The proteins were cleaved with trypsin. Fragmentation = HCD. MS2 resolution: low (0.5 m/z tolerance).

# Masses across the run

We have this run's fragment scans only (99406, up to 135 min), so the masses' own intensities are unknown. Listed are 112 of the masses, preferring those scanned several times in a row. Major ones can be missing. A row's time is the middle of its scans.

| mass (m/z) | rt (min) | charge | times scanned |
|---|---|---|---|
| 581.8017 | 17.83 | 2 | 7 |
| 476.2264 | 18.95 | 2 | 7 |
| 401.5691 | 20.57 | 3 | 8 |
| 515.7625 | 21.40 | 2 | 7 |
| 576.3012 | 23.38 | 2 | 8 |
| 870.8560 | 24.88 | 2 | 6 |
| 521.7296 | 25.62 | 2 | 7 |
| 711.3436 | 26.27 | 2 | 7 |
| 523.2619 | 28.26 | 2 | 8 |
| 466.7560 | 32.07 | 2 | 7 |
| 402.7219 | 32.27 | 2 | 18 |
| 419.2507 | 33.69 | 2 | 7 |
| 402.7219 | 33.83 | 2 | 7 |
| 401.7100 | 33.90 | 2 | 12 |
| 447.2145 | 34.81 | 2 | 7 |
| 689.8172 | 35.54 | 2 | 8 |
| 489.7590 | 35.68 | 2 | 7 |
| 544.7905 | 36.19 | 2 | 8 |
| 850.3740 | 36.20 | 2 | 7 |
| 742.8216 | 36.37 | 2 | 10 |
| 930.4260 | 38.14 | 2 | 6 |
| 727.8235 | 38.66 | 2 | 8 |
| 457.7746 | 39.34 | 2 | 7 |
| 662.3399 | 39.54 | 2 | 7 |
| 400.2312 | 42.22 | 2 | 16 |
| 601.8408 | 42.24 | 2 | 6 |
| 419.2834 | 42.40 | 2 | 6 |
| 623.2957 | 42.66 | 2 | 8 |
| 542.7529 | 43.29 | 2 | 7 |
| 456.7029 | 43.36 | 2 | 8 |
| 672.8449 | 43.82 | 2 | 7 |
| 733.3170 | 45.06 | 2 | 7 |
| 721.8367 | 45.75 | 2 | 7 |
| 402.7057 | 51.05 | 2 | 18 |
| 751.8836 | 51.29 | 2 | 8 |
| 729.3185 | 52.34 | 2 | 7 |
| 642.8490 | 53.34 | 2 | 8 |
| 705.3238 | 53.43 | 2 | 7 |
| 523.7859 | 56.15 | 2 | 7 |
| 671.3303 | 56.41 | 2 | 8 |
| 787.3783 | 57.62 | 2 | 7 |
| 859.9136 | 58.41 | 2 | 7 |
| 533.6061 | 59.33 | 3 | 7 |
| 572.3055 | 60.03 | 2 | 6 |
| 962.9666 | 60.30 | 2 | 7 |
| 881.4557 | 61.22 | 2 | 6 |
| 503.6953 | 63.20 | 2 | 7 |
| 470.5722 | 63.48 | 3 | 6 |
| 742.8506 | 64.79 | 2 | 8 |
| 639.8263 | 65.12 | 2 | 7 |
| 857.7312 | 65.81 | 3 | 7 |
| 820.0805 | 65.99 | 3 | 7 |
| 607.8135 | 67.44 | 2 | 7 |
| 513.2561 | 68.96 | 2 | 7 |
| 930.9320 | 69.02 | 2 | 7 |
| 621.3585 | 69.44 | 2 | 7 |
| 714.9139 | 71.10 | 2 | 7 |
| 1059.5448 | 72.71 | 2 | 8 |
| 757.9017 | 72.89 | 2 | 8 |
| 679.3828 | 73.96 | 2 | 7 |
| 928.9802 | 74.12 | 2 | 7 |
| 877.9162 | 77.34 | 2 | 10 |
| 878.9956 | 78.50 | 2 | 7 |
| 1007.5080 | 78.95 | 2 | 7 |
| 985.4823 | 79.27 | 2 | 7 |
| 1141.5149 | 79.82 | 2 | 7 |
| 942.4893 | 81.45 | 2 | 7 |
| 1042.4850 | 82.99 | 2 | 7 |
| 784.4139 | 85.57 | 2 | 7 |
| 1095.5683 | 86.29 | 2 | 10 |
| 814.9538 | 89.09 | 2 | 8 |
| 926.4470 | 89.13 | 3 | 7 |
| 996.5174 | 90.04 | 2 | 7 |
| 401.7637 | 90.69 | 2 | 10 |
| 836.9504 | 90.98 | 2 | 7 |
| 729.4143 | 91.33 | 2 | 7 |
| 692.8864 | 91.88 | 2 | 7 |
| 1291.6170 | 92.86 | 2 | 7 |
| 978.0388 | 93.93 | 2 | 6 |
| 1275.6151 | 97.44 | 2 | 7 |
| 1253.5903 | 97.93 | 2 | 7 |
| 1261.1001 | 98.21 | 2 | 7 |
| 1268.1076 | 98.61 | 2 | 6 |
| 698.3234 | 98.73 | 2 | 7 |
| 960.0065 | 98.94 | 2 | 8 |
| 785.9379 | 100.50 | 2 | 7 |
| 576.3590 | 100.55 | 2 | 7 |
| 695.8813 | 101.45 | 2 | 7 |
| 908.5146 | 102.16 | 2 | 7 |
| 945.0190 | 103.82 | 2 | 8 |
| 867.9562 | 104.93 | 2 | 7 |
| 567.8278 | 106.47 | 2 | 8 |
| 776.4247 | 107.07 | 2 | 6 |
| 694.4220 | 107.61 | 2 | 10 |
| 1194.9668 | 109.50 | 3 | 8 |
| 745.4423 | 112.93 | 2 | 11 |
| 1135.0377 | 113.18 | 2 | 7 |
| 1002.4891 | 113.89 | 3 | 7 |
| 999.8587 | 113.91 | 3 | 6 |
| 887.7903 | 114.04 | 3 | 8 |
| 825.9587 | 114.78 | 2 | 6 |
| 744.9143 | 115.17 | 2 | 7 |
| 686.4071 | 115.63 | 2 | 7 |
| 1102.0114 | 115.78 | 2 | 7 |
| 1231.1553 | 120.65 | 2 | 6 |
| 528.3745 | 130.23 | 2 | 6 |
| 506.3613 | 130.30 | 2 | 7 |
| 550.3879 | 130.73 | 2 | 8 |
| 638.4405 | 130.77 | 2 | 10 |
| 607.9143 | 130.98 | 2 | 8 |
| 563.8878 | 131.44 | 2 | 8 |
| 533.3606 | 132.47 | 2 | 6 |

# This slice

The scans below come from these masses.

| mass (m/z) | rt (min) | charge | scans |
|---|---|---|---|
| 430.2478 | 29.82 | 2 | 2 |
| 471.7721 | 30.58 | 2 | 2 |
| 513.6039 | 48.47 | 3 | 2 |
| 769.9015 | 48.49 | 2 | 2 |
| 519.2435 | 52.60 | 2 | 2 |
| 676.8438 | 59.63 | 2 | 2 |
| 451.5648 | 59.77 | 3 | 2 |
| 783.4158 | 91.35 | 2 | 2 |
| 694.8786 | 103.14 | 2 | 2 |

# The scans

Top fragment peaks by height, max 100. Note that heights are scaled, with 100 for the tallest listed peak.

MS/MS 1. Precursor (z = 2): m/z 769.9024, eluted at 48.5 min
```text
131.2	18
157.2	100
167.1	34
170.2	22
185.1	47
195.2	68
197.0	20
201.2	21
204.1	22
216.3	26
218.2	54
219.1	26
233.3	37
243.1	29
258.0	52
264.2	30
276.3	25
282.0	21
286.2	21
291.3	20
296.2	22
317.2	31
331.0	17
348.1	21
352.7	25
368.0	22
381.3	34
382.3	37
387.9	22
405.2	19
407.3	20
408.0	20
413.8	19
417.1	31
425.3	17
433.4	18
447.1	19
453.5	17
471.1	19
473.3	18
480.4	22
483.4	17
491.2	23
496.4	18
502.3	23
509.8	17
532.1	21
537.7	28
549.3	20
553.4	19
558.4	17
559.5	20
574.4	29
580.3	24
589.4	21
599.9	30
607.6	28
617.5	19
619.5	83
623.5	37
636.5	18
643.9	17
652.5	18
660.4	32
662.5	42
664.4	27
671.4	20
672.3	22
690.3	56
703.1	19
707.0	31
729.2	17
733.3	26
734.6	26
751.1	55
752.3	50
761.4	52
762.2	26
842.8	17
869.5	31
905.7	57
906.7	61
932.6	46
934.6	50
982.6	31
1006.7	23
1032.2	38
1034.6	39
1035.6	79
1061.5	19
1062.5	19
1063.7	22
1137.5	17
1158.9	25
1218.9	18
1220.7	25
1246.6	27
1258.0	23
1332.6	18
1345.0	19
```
Rank 1: GHSVLLLEGHDYAK (prob. 0.99)
Fragment assignments: 167.1 -> a2, 195.2 -> b2, 201.2 -> y2-NH3, 218.2 -> y2, 264.2 -> b3-H2O, 381.3 -> y3 or b4, 496.4 -> y4, 589.4 -> b6-H2O, 690.3 -> y6, 932.6 -> y8

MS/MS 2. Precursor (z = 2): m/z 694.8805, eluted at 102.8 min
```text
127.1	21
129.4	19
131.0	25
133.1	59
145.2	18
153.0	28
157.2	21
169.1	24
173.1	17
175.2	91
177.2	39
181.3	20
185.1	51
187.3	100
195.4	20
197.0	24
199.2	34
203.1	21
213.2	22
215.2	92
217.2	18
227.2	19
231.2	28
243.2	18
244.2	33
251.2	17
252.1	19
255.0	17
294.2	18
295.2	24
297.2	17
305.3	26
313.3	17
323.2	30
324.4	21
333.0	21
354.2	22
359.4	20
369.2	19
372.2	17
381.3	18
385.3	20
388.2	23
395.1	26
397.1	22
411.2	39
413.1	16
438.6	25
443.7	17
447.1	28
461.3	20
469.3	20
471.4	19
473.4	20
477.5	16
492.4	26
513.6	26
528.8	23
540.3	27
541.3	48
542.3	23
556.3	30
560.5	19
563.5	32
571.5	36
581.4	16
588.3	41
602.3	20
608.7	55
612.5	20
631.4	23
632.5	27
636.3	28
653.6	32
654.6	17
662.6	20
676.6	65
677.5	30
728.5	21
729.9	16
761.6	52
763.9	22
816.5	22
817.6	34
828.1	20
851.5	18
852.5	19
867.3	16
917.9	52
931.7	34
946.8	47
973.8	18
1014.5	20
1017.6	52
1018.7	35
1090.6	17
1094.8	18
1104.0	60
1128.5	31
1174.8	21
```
Rank 1: DVAGDGLVVAFGLR (prob. 0.99)
Fragment assignments: 157.2 -> y1-H2O, 175.2 -> y1, 187.3 -> a2, 215.2 -> b2, 492.4 -> y4, 563.5 -> y5, 662.6 -> y6, 761.6 -> y7, 931.7 -> y9, 1104.0 -> y11, 1174.8 -> y12

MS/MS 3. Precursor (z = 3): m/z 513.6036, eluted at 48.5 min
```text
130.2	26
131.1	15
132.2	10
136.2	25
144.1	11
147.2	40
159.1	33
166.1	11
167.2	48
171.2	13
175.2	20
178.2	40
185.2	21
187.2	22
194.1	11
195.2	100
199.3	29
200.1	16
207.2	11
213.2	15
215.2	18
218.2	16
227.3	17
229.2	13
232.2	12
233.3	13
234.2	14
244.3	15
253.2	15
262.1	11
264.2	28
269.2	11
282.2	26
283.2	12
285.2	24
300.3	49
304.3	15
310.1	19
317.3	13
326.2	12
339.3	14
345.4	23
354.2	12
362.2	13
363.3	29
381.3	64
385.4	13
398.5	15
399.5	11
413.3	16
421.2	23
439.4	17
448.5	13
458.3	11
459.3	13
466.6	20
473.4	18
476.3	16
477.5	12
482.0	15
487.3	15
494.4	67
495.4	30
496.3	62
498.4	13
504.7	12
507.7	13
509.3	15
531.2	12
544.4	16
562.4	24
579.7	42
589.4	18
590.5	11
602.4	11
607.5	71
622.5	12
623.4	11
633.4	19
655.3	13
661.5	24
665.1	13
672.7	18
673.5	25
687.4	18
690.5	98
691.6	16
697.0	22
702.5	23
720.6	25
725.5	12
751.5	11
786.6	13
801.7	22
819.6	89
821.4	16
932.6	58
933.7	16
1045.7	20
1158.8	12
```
Same neutral mass as scan 1, in a different charge state and at about the same time. Recurring here: that scan's b2, y2, y4, y6 and y8.
Rank 1: GHSVLLLEGHDYAK (prob. 0.99)
Fragment assignments: 130.2 -> y1-NH3, 136.2 -> immonium Y, 147.2 -> y1, 167.2 -> a2, 195.2 -> b2, 218.2 -> y2, 264.2 -> b3-H2O, 282.2 -> b3, 304.3 -> b6 2+, 363.3 -> b4-H2O or y3-H2O, 381.3 -> y3 or b4, 494.4 -> b5, 496.3 -> y4, 579.7 -> y10 2+ or b11 2+, 607.5 -> b6, 633.4 -> y5, 661.5 -> b12 2+, 690.5 -> y6, 691.6 -> y6 isotope, 697.0 -> b13 2+, 702.5 -> b7-H2O, 720.6 -> b7, 819.6 -> y7, 932.6 -> y8, 933.7 -> y8 isotope, 1045.7 -> y9, 1158.8 -> y10 or b11

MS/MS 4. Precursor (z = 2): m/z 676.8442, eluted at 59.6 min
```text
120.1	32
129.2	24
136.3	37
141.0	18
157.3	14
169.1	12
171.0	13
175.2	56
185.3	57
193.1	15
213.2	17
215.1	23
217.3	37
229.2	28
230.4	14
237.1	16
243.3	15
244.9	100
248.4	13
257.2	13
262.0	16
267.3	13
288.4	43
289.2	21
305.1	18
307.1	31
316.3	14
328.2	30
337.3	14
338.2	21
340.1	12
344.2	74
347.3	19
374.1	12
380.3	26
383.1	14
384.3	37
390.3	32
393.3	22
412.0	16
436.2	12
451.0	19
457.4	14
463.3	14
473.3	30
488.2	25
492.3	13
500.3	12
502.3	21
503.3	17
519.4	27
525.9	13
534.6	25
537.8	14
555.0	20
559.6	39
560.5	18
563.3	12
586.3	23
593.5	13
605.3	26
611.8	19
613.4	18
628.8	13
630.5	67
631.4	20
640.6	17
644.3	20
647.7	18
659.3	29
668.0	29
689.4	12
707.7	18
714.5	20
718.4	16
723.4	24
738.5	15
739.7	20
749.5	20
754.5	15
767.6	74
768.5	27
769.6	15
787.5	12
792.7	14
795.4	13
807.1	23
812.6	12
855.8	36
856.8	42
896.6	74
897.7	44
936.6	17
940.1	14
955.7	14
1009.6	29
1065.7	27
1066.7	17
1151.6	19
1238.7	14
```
Rank 1: DEVLEHAAAEIR (prob. 0.99)
Fragment assignments: 157.3 -> y1-H2O, 175.2 -> y1, 217.3 -> a2, 244.9 -> b2, 288.4 -> y2, 316.3 -> a3, 344.2 -> b3, 384.3 -> y7 2+, 457.4 -> b4, 488.2 -> y4, 555.0 -> y10 2+, 559.6 -> y5, 560.5 -> y5 isotope, 586.3 -> b5, 630.5 -> y6, 631.4 -> y6 isotope, 668.0 -> parent-H2O 2+, 723.4 -> b6, 767.6 -> y7, 768.5 -> y7 isotope, 896.6 -> y8, 897.7 -> y8 isotope, 936.6 -> b9, 1009.6 -> y9, 1065.7 -> b10, 1066.7 -> b10 isotope

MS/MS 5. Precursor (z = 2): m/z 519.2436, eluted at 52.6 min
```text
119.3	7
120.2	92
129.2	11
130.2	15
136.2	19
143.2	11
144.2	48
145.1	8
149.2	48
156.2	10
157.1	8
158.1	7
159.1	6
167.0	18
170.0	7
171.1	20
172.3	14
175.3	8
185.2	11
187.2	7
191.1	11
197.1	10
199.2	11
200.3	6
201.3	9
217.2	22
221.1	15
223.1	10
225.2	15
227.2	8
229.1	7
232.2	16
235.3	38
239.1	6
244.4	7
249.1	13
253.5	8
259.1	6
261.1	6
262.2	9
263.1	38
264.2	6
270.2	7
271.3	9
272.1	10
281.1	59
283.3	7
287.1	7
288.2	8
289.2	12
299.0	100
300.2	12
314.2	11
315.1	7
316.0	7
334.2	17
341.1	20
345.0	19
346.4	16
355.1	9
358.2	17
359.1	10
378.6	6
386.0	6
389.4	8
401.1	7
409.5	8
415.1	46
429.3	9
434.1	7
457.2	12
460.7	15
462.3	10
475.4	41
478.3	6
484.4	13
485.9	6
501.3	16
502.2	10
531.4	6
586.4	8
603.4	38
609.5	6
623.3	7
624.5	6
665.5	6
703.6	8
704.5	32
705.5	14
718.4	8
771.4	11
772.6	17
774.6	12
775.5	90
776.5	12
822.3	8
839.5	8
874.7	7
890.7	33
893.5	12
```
Rank 1: FDATQWNR (prob. 0.99)
Fragment assignments: 175.3 -> y1, 235.3 -> a2, 263.1 -> b2, 289.2 -> y2, 334.2 -> b3, 475.4 -> y3, 603.4 -> y4, 704.5 -> y5, 705.5 -> y5 isotope, 775.5 -> y6, 776.5 -> y6 isotope, 890.7 -> y7

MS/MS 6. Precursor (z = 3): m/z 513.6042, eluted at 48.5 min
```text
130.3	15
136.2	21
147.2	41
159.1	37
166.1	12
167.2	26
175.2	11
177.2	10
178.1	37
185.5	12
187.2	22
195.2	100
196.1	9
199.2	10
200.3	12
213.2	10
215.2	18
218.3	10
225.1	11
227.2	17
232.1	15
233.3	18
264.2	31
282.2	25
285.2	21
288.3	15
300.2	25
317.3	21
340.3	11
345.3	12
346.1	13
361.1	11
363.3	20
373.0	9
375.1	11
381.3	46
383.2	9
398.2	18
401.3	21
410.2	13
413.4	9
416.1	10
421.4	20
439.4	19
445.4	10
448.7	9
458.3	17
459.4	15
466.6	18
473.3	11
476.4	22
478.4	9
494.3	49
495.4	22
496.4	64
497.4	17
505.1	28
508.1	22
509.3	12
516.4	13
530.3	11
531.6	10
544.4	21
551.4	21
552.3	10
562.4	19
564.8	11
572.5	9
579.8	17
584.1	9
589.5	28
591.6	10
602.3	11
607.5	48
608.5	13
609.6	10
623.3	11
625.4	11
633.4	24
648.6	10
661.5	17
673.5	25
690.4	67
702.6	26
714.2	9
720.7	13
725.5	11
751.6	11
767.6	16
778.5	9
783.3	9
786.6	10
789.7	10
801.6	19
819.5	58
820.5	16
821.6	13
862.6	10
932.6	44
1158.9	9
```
The same neutral mass as scan 1, at another charge and at about the same time. Shared peaks include that scan's b2, y2, y4, y6 and y8.
Rank 1: GHSVLLLEGHDYAK (prob. 0.99)
Fragment assignments: 136.2 -> immonium Y, 147.2 -> y1, 167.2 -> a2, 177.2 -> b2-H2O, 195.2 -> b2, 200.3 -> y2-H2O, 218.3 -> y2, 264.2 -> b3-H2O, 282.2 -> b3, 361.1 -> b7 2+, 363.3 -> y3-H2O or b4-H2O, 381.3 -> y3 or b4, 410.2 -> y7 2+, 476.4 -> b5-H2O, 494.3 -> b5, 496.4 -> y4, 497.4 -> y4 isotope, 579.8 -> y10 2+ or b11 2+, 589.5 -> b6-H2O, 607.5 -> b6, 608.5 -> b6 isotope, 633.4 -> y5, 661.5 -> b12 2+, 690.4 -> y6, 702.6 -> b7-H2O, 819.5 -> y7, 820.5 -> y7 isotope, 932.6 -> y8

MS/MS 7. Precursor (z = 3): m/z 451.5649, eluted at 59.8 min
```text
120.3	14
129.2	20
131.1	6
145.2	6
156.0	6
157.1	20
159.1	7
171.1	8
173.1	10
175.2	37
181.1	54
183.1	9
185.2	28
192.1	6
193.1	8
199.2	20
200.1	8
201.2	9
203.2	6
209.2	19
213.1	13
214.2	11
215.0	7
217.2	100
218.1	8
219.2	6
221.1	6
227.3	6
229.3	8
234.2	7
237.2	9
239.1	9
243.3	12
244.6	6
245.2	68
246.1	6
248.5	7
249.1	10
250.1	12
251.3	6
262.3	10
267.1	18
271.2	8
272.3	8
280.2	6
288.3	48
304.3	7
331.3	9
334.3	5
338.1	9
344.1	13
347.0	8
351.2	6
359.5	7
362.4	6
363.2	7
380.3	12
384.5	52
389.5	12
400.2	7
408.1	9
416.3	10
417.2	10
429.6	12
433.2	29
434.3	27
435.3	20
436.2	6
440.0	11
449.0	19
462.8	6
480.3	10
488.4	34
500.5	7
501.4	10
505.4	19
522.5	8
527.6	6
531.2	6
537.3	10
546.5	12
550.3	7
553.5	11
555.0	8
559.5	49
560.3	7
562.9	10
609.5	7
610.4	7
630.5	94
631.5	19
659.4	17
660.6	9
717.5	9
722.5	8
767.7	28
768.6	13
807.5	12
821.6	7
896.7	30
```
Same neutral mass as scan 4, at another charge and at about the same time. The peaks in common include that scan's b2, y1, y2, y4, y5, y6, y7 2+ and y10 2+.
Rank 1: DEVLEHAAAEIR (prob. 0.99)
Fragment assignments: 175.2 -> y1, 217.2 -> a2, 227.3 -> b2-H2O, 245.2 -> b2, 288.3 -> y2, 362.4 -> b6 2+, 384.5 -> y7 2+, 449.0 -> y8 2+, 488.4 -> y4, 505.4 -> y9 2+, 555.0 -> y10 2+, 559.5 -> y5, 560.3 -> y5 isotope, 630.5 -> y6, 631.5 -> y6 isotope

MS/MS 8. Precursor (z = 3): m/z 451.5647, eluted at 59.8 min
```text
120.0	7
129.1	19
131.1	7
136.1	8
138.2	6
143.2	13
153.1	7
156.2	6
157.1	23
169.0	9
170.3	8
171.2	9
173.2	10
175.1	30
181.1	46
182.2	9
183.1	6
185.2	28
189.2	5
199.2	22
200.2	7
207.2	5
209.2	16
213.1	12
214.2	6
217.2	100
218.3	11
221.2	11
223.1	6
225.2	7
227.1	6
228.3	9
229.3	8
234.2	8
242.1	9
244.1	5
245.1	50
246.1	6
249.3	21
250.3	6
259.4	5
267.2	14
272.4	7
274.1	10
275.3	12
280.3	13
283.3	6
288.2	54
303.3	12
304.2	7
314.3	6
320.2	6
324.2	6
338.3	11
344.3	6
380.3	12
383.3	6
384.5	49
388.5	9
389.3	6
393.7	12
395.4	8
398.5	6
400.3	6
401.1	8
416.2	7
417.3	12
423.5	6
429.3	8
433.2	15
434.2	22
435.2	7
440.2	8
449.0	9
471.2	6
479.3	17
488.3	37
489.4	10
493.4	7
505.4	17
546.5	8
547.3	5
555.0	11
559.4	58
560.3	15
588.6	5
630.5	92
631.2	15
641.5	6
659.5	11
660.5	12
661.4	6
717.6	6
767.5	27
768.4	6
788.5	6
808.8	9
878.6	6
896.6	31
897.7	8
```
The same precursor as scan 7 and at about the same time. Shared peaks include that scan's y2, y4, y5, y6, y7 2+, y8 2+, y9 2+ and y10 2+.
Rank 1: DEVLEHAAAEIR (prob. 0.99)
Fragment assignments: 157.1 -> y1-H2O, 175.1 -> y1, 209.2 -> y3 2+, 217.2 -> a2, 227.1 -> b2-H2O, 245.1 -> b2, 280.3 -> y5 2+, 288.2 -> y2, 344.3 -> b3, 384.5 -> y7 2+, 400.3 -> y3-NH3, 417.3 -> y3, 429.3 -> a4, 433.2 -> b8 2+, 449.0 -> y8 2+, 488.3 -> y4, 489.4 -> y4 isotope, 505.4 -> y9 2+, 555.0 -> y10 2+, 559.4 -> y5, 560.3 -> y5 isotope, 630.5 -> y6, 767.5 -> y7, 768.4 -> y7 isotope, 896.6 -> y8, 897.7 -> y8 isotope

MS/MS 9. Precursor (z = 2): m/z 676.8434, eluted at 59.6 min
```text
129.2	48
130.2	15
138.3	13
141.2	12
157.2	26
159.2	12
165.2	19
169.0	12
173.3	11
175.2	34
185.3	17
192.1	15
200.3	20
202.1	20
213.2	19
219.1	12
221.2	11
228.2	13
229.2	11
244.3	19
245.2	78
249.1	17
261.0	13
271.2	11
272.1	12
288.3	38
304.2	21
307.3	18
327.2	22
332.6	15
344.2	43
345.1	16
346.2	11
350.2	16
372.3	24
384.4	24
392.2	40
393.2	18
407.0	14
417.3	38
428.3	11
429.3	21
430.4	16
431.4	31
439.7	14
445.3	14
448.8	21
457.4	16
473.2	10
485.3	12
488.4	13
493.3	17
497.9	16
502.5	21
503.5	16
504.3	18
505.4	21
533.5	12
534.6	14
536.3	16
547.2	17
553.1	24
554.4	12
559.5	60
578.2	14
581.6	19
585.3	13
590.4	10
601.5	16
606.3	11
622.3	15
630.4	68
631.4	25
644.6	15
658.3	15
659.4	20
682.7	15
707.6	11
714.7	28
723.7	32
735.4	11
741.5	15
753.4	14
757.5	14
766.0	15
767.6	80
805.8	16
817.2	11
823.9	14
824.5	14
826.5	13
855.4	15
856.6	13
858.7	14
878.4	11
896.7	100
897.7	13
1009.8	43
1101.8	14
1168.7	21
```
Same neutral mass as scan 8, at another charge and at about the same time. Shared peaks include that scan's y1, y2, y3, y4, y5, y6, y7 and y8.
Rank 1: DEVLEHAAAEIR (prob. 0.99)
Fragment assignments: 157.2 -> y1-H2O, 175.2 -> y1, 245.2 -> b2, 288.3 -> y2, 344.2 -> b3, 417.3 -> y3, 429.3 -> a4, 457.4 -> b4, 488.4 -> y4, 559.5 -> y5, 630.4 -> y6, 631.4 -> y6 isotope, 723.7 -> b6, 767.6 -> y7, 896.7 -> y8, 897.7 -> y8 isotope, 1009.8 -> y9

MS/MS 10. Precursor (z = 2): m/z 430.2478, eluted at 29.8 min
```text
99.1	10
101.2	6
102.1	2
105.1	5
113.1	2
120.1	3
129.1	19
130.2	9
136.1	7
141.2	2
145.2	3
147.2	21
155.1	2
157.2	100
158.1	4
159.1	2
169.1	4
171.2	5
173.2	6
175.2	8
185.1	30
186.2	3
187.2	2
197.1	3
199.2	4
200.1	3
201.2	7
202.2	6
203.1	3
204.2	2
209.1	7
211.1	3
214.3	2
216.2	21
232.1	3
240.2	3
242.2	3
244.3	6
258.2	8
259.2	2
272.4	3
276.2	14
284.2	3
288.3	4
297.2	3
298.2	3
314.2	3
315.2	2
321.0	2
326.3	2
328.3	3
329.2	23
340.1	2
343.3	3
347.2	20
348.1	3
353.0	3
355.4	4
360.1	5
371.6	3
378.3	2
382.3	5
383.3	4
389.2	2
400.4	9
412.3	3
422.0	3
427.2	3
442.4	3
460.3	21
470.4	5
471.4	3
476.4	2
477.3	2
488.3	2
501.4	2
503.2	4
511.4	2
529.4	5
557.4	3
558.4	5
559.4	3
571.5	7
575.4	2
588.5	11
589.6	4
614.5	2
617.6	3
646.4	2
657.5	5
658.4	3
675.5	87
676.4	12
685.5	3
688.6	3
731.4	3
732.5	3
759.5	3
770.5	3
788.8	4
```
Rank 1: ALSQLAEK (prob. 0.99)
Fragment assignments: 129.1 -> y1-H2O, 147.2 -> y1, 157.2 -> a2, 185.1 -> b2, 244.3 -> a3, 258.2 -> y2-H2O, 276.2 -> y2, 329.2 -> y3-H2O or y6-H2O 2+, 347.2 -> y3, 382.3 -> b4-H2O, 400.4 -> b4, 442.4 -> y4-H2O, 460.3 -> y4, 588.5 -> y5, 589.6 -> y5 isotope, 675.5 -> y6, 676.4 -> y6 isotope, 770.5 -> y7-H2O

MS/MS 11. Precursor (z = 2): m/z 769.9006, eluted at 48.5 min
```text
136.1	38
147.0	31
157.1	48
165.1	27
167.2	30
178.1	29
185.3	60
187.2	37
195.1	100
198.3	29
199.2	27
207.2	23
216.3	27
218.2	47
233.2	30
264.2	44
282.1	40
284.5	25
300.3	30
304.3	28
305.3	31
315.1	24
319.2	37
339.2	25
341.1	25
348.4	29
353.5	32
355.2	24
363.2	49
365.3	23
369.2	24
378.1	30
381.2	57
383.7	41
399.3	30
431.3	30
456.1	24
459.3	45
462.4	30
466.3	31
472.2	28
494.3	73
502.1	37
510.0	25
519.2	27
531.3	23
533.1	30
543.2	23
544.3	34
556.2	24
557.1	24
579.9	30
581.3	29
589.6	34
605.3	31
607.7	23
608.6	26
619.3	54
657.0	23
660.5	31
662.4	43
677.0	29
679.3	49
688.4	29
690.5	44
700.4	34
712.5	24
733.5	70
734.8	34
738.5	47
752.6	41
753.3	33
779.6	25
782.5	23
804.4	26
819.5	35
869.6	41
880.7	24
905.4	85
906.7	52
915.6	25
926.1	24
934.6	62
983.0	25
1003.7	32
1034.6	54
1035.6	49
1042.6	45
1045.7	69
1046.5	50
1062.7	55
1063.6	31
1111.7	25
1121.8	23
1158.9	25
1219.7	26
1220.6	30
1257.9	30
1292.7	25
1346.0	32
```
The same neutral mass as scan 3, in a different charge state and at about the same time. Recurring here: scan 3's b2, b3, b5, y2, y6, y7 and y9.
Rank 1: GHSVLLLEGHDYAK (prob. 0.99)
Fragment assignments: 136.1 -> immonium Y, 167.2 -> a2, 195.1 -> b2, 218.2 -> y2, 264.2 -> b3-H2O, 282.1 -> b3, 363.2 -> b4-H2O or y3-H2O, 381.2 -> y3 or b4, 494.3 -> b5, 579.9 -> y10 2+ or b11 2+, 690.5 -> y6, 819.5 -> y7, 906.7 -> b9, 1045.7 -> y9, 1046.5 -> y9 isotope, 1257.9 -> y11

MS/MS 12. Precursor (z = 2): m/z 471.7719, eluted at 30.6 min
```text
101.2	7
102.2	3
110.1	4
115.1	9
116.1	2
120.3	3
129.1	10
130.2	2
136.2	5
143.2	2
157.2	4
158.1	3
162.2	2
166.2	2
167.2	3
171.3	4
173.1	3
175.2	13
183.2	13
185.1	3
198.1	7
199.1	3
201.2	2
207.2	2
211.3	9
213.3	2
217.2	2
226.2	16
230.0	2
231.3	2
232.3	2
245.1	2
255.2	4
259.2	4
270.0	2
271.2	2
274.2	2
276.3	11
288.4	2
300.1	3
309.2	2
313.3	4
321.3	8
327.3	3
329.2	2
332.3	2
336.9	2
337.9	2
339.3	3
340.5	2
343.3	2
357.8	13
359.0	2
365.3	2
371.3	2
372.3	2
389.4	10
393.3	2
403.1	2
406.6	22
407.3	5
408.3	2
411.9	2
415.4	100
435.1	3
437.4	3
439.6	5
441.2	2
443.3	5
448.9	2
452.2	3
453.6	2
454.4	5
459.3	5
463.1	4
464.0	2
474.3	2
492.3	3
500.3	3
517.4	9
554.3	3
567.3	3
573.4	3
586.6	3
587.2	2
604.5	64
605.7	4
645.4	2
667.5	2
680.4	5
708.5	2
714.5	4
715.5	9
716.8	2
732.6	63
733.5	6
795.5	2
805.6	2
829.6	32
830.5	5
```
Rank 1: LPQSQLTR (prob. 0.99)
Fragment assignments: 157.2 -> y1-H2O, 175.2 -> y1, 183.2 -> a2, 211.3 -> b2, 276.3 -> y2, 321.3 -> b3-H2O, 339.3 -> b3, 357.8 -> y6-H2O 2+, 372.3 -> y3-NH3, 389.4 -> y3, 406.6 -> y7-H2O 2+, 415.4 -> y7 2+, 517.4 -> y4, 554.3 -> b5, 604.5 -> y5, 605.7 -> y5 isotope, 667.5 -> b6, 714.5 -> y6-H2O, 715.5 -> y6-NH3, 732.6 -> y6, 733.5 -> y6 isotope, 829.6 -> y7, 830.5 -> y7 isotope

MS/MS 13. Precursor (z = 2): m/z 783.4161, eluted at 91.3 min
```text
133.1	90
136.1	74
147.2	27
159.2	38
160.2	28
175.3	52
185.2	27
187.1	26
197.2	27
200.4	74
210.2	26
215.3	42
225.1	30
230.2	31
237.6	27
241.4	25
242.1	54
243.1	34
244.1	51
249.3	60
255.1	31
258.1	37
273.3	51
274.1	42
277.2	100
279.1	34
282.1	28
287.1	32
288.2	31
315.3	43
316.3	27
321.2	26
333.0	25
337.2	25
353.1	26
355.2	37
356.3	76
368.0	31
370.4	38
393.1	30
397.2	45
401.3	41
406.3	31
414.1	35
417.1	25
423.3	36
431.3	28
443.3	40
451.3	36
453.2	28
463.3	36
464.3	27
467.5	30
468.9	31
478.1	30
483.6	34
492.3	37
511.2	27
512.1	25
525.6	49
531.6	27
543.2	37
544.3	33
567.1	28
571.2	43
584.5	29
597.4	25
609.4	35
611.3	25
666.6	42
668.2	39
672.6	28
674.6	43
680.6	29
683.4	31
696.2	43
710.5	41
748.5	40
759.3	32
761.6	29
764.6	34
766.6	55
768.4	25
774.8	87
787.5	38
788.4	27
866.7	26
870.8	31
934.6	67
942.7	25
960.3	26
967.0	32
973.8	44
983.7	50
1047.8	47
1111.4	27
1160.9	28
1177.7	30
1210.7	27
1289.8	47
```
Rank 1: LYELLM[+15.9949]DEGVVIR (prob. 0.99)
Fragment assignments: 136.1 -> immonium Y, 175.3 -> y1, 249.3 -> a2, 277.2 -> b2, 406.3 -> b3, 672.6 -> y6, 774.8 -> parent-H2O 2+, 787.5 -> y7, 934.6 -> y8, 1047.8 -> y9, 1160.9 -> y10, 1289.8 -> y11

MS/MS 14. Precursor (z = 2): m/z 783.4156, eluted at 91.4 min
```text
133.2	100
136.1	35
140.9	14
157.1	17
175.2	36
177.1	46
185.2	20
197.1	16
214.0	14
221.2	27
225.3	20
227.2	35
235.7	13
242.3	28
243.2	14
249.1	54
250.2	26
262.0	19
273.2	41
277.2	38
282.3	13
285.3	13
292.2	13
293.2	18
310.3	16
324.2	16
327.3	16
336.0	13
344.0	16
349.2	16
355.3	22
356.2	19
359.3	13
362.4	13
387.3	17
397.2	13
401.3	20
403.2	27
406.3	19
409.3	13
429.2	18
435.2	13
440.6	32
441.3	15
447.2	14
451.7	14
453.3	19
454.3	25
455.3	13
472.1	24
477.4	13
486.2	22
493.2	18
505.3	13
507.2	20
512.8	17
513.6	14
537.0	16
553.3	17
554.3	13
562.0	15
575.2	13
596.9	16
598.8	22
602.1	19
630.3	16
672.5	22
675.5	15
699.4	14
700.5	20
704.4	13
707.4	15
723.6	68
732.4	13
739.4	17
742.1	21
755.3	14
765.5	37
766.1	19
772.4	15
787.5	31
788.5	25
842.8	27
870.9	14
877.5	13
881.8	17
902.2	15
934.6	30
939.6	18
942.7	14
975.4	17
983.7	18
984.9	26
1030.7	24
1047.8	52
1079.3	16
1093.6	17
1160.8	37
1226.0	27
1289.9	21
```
Same precursor as scan 13 and at about the same time. The peaks in common include scan 13's b2, b3, y1, y6, y7, y8, y9 and y10.
Rank 1: LYELLM[+15.9949]DEGVVIR (prob. 0.99)
Fragment assignments: 136.1 -> immonium Y, 175.2 -> y1, 249.1 -> a2, 277.2 -> b2, 387.3 -> y3, 406.3 -> b3, 672.5 -> y6, 787.5 -> y7, 934.6 -> y8, 1047.8 -> y9, 1160.8 -> y10

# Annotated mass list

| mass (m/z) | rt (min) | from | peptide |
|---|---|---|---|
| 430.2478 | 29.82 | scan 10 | ALSQLAEK |
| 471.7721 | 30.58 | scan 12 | LPQSQLTR |
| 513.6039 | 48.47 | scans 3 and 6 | GHSVLLLEGHDYAK |
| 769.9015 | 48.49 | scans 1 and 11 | GHSVLLLEGHDYAK |
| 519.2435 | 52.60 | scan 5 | FDATQWNR |
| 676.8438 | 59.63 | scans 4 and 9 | DEVLEHAAAEIR |
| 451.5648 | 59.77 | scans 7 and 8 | DEVLEHAAAEIR |
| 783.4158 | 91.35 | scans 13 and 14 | LYELLM[+15.9949]DEGVVIR |
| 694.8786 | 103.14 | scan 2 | DVAGDGLVVAFGLR |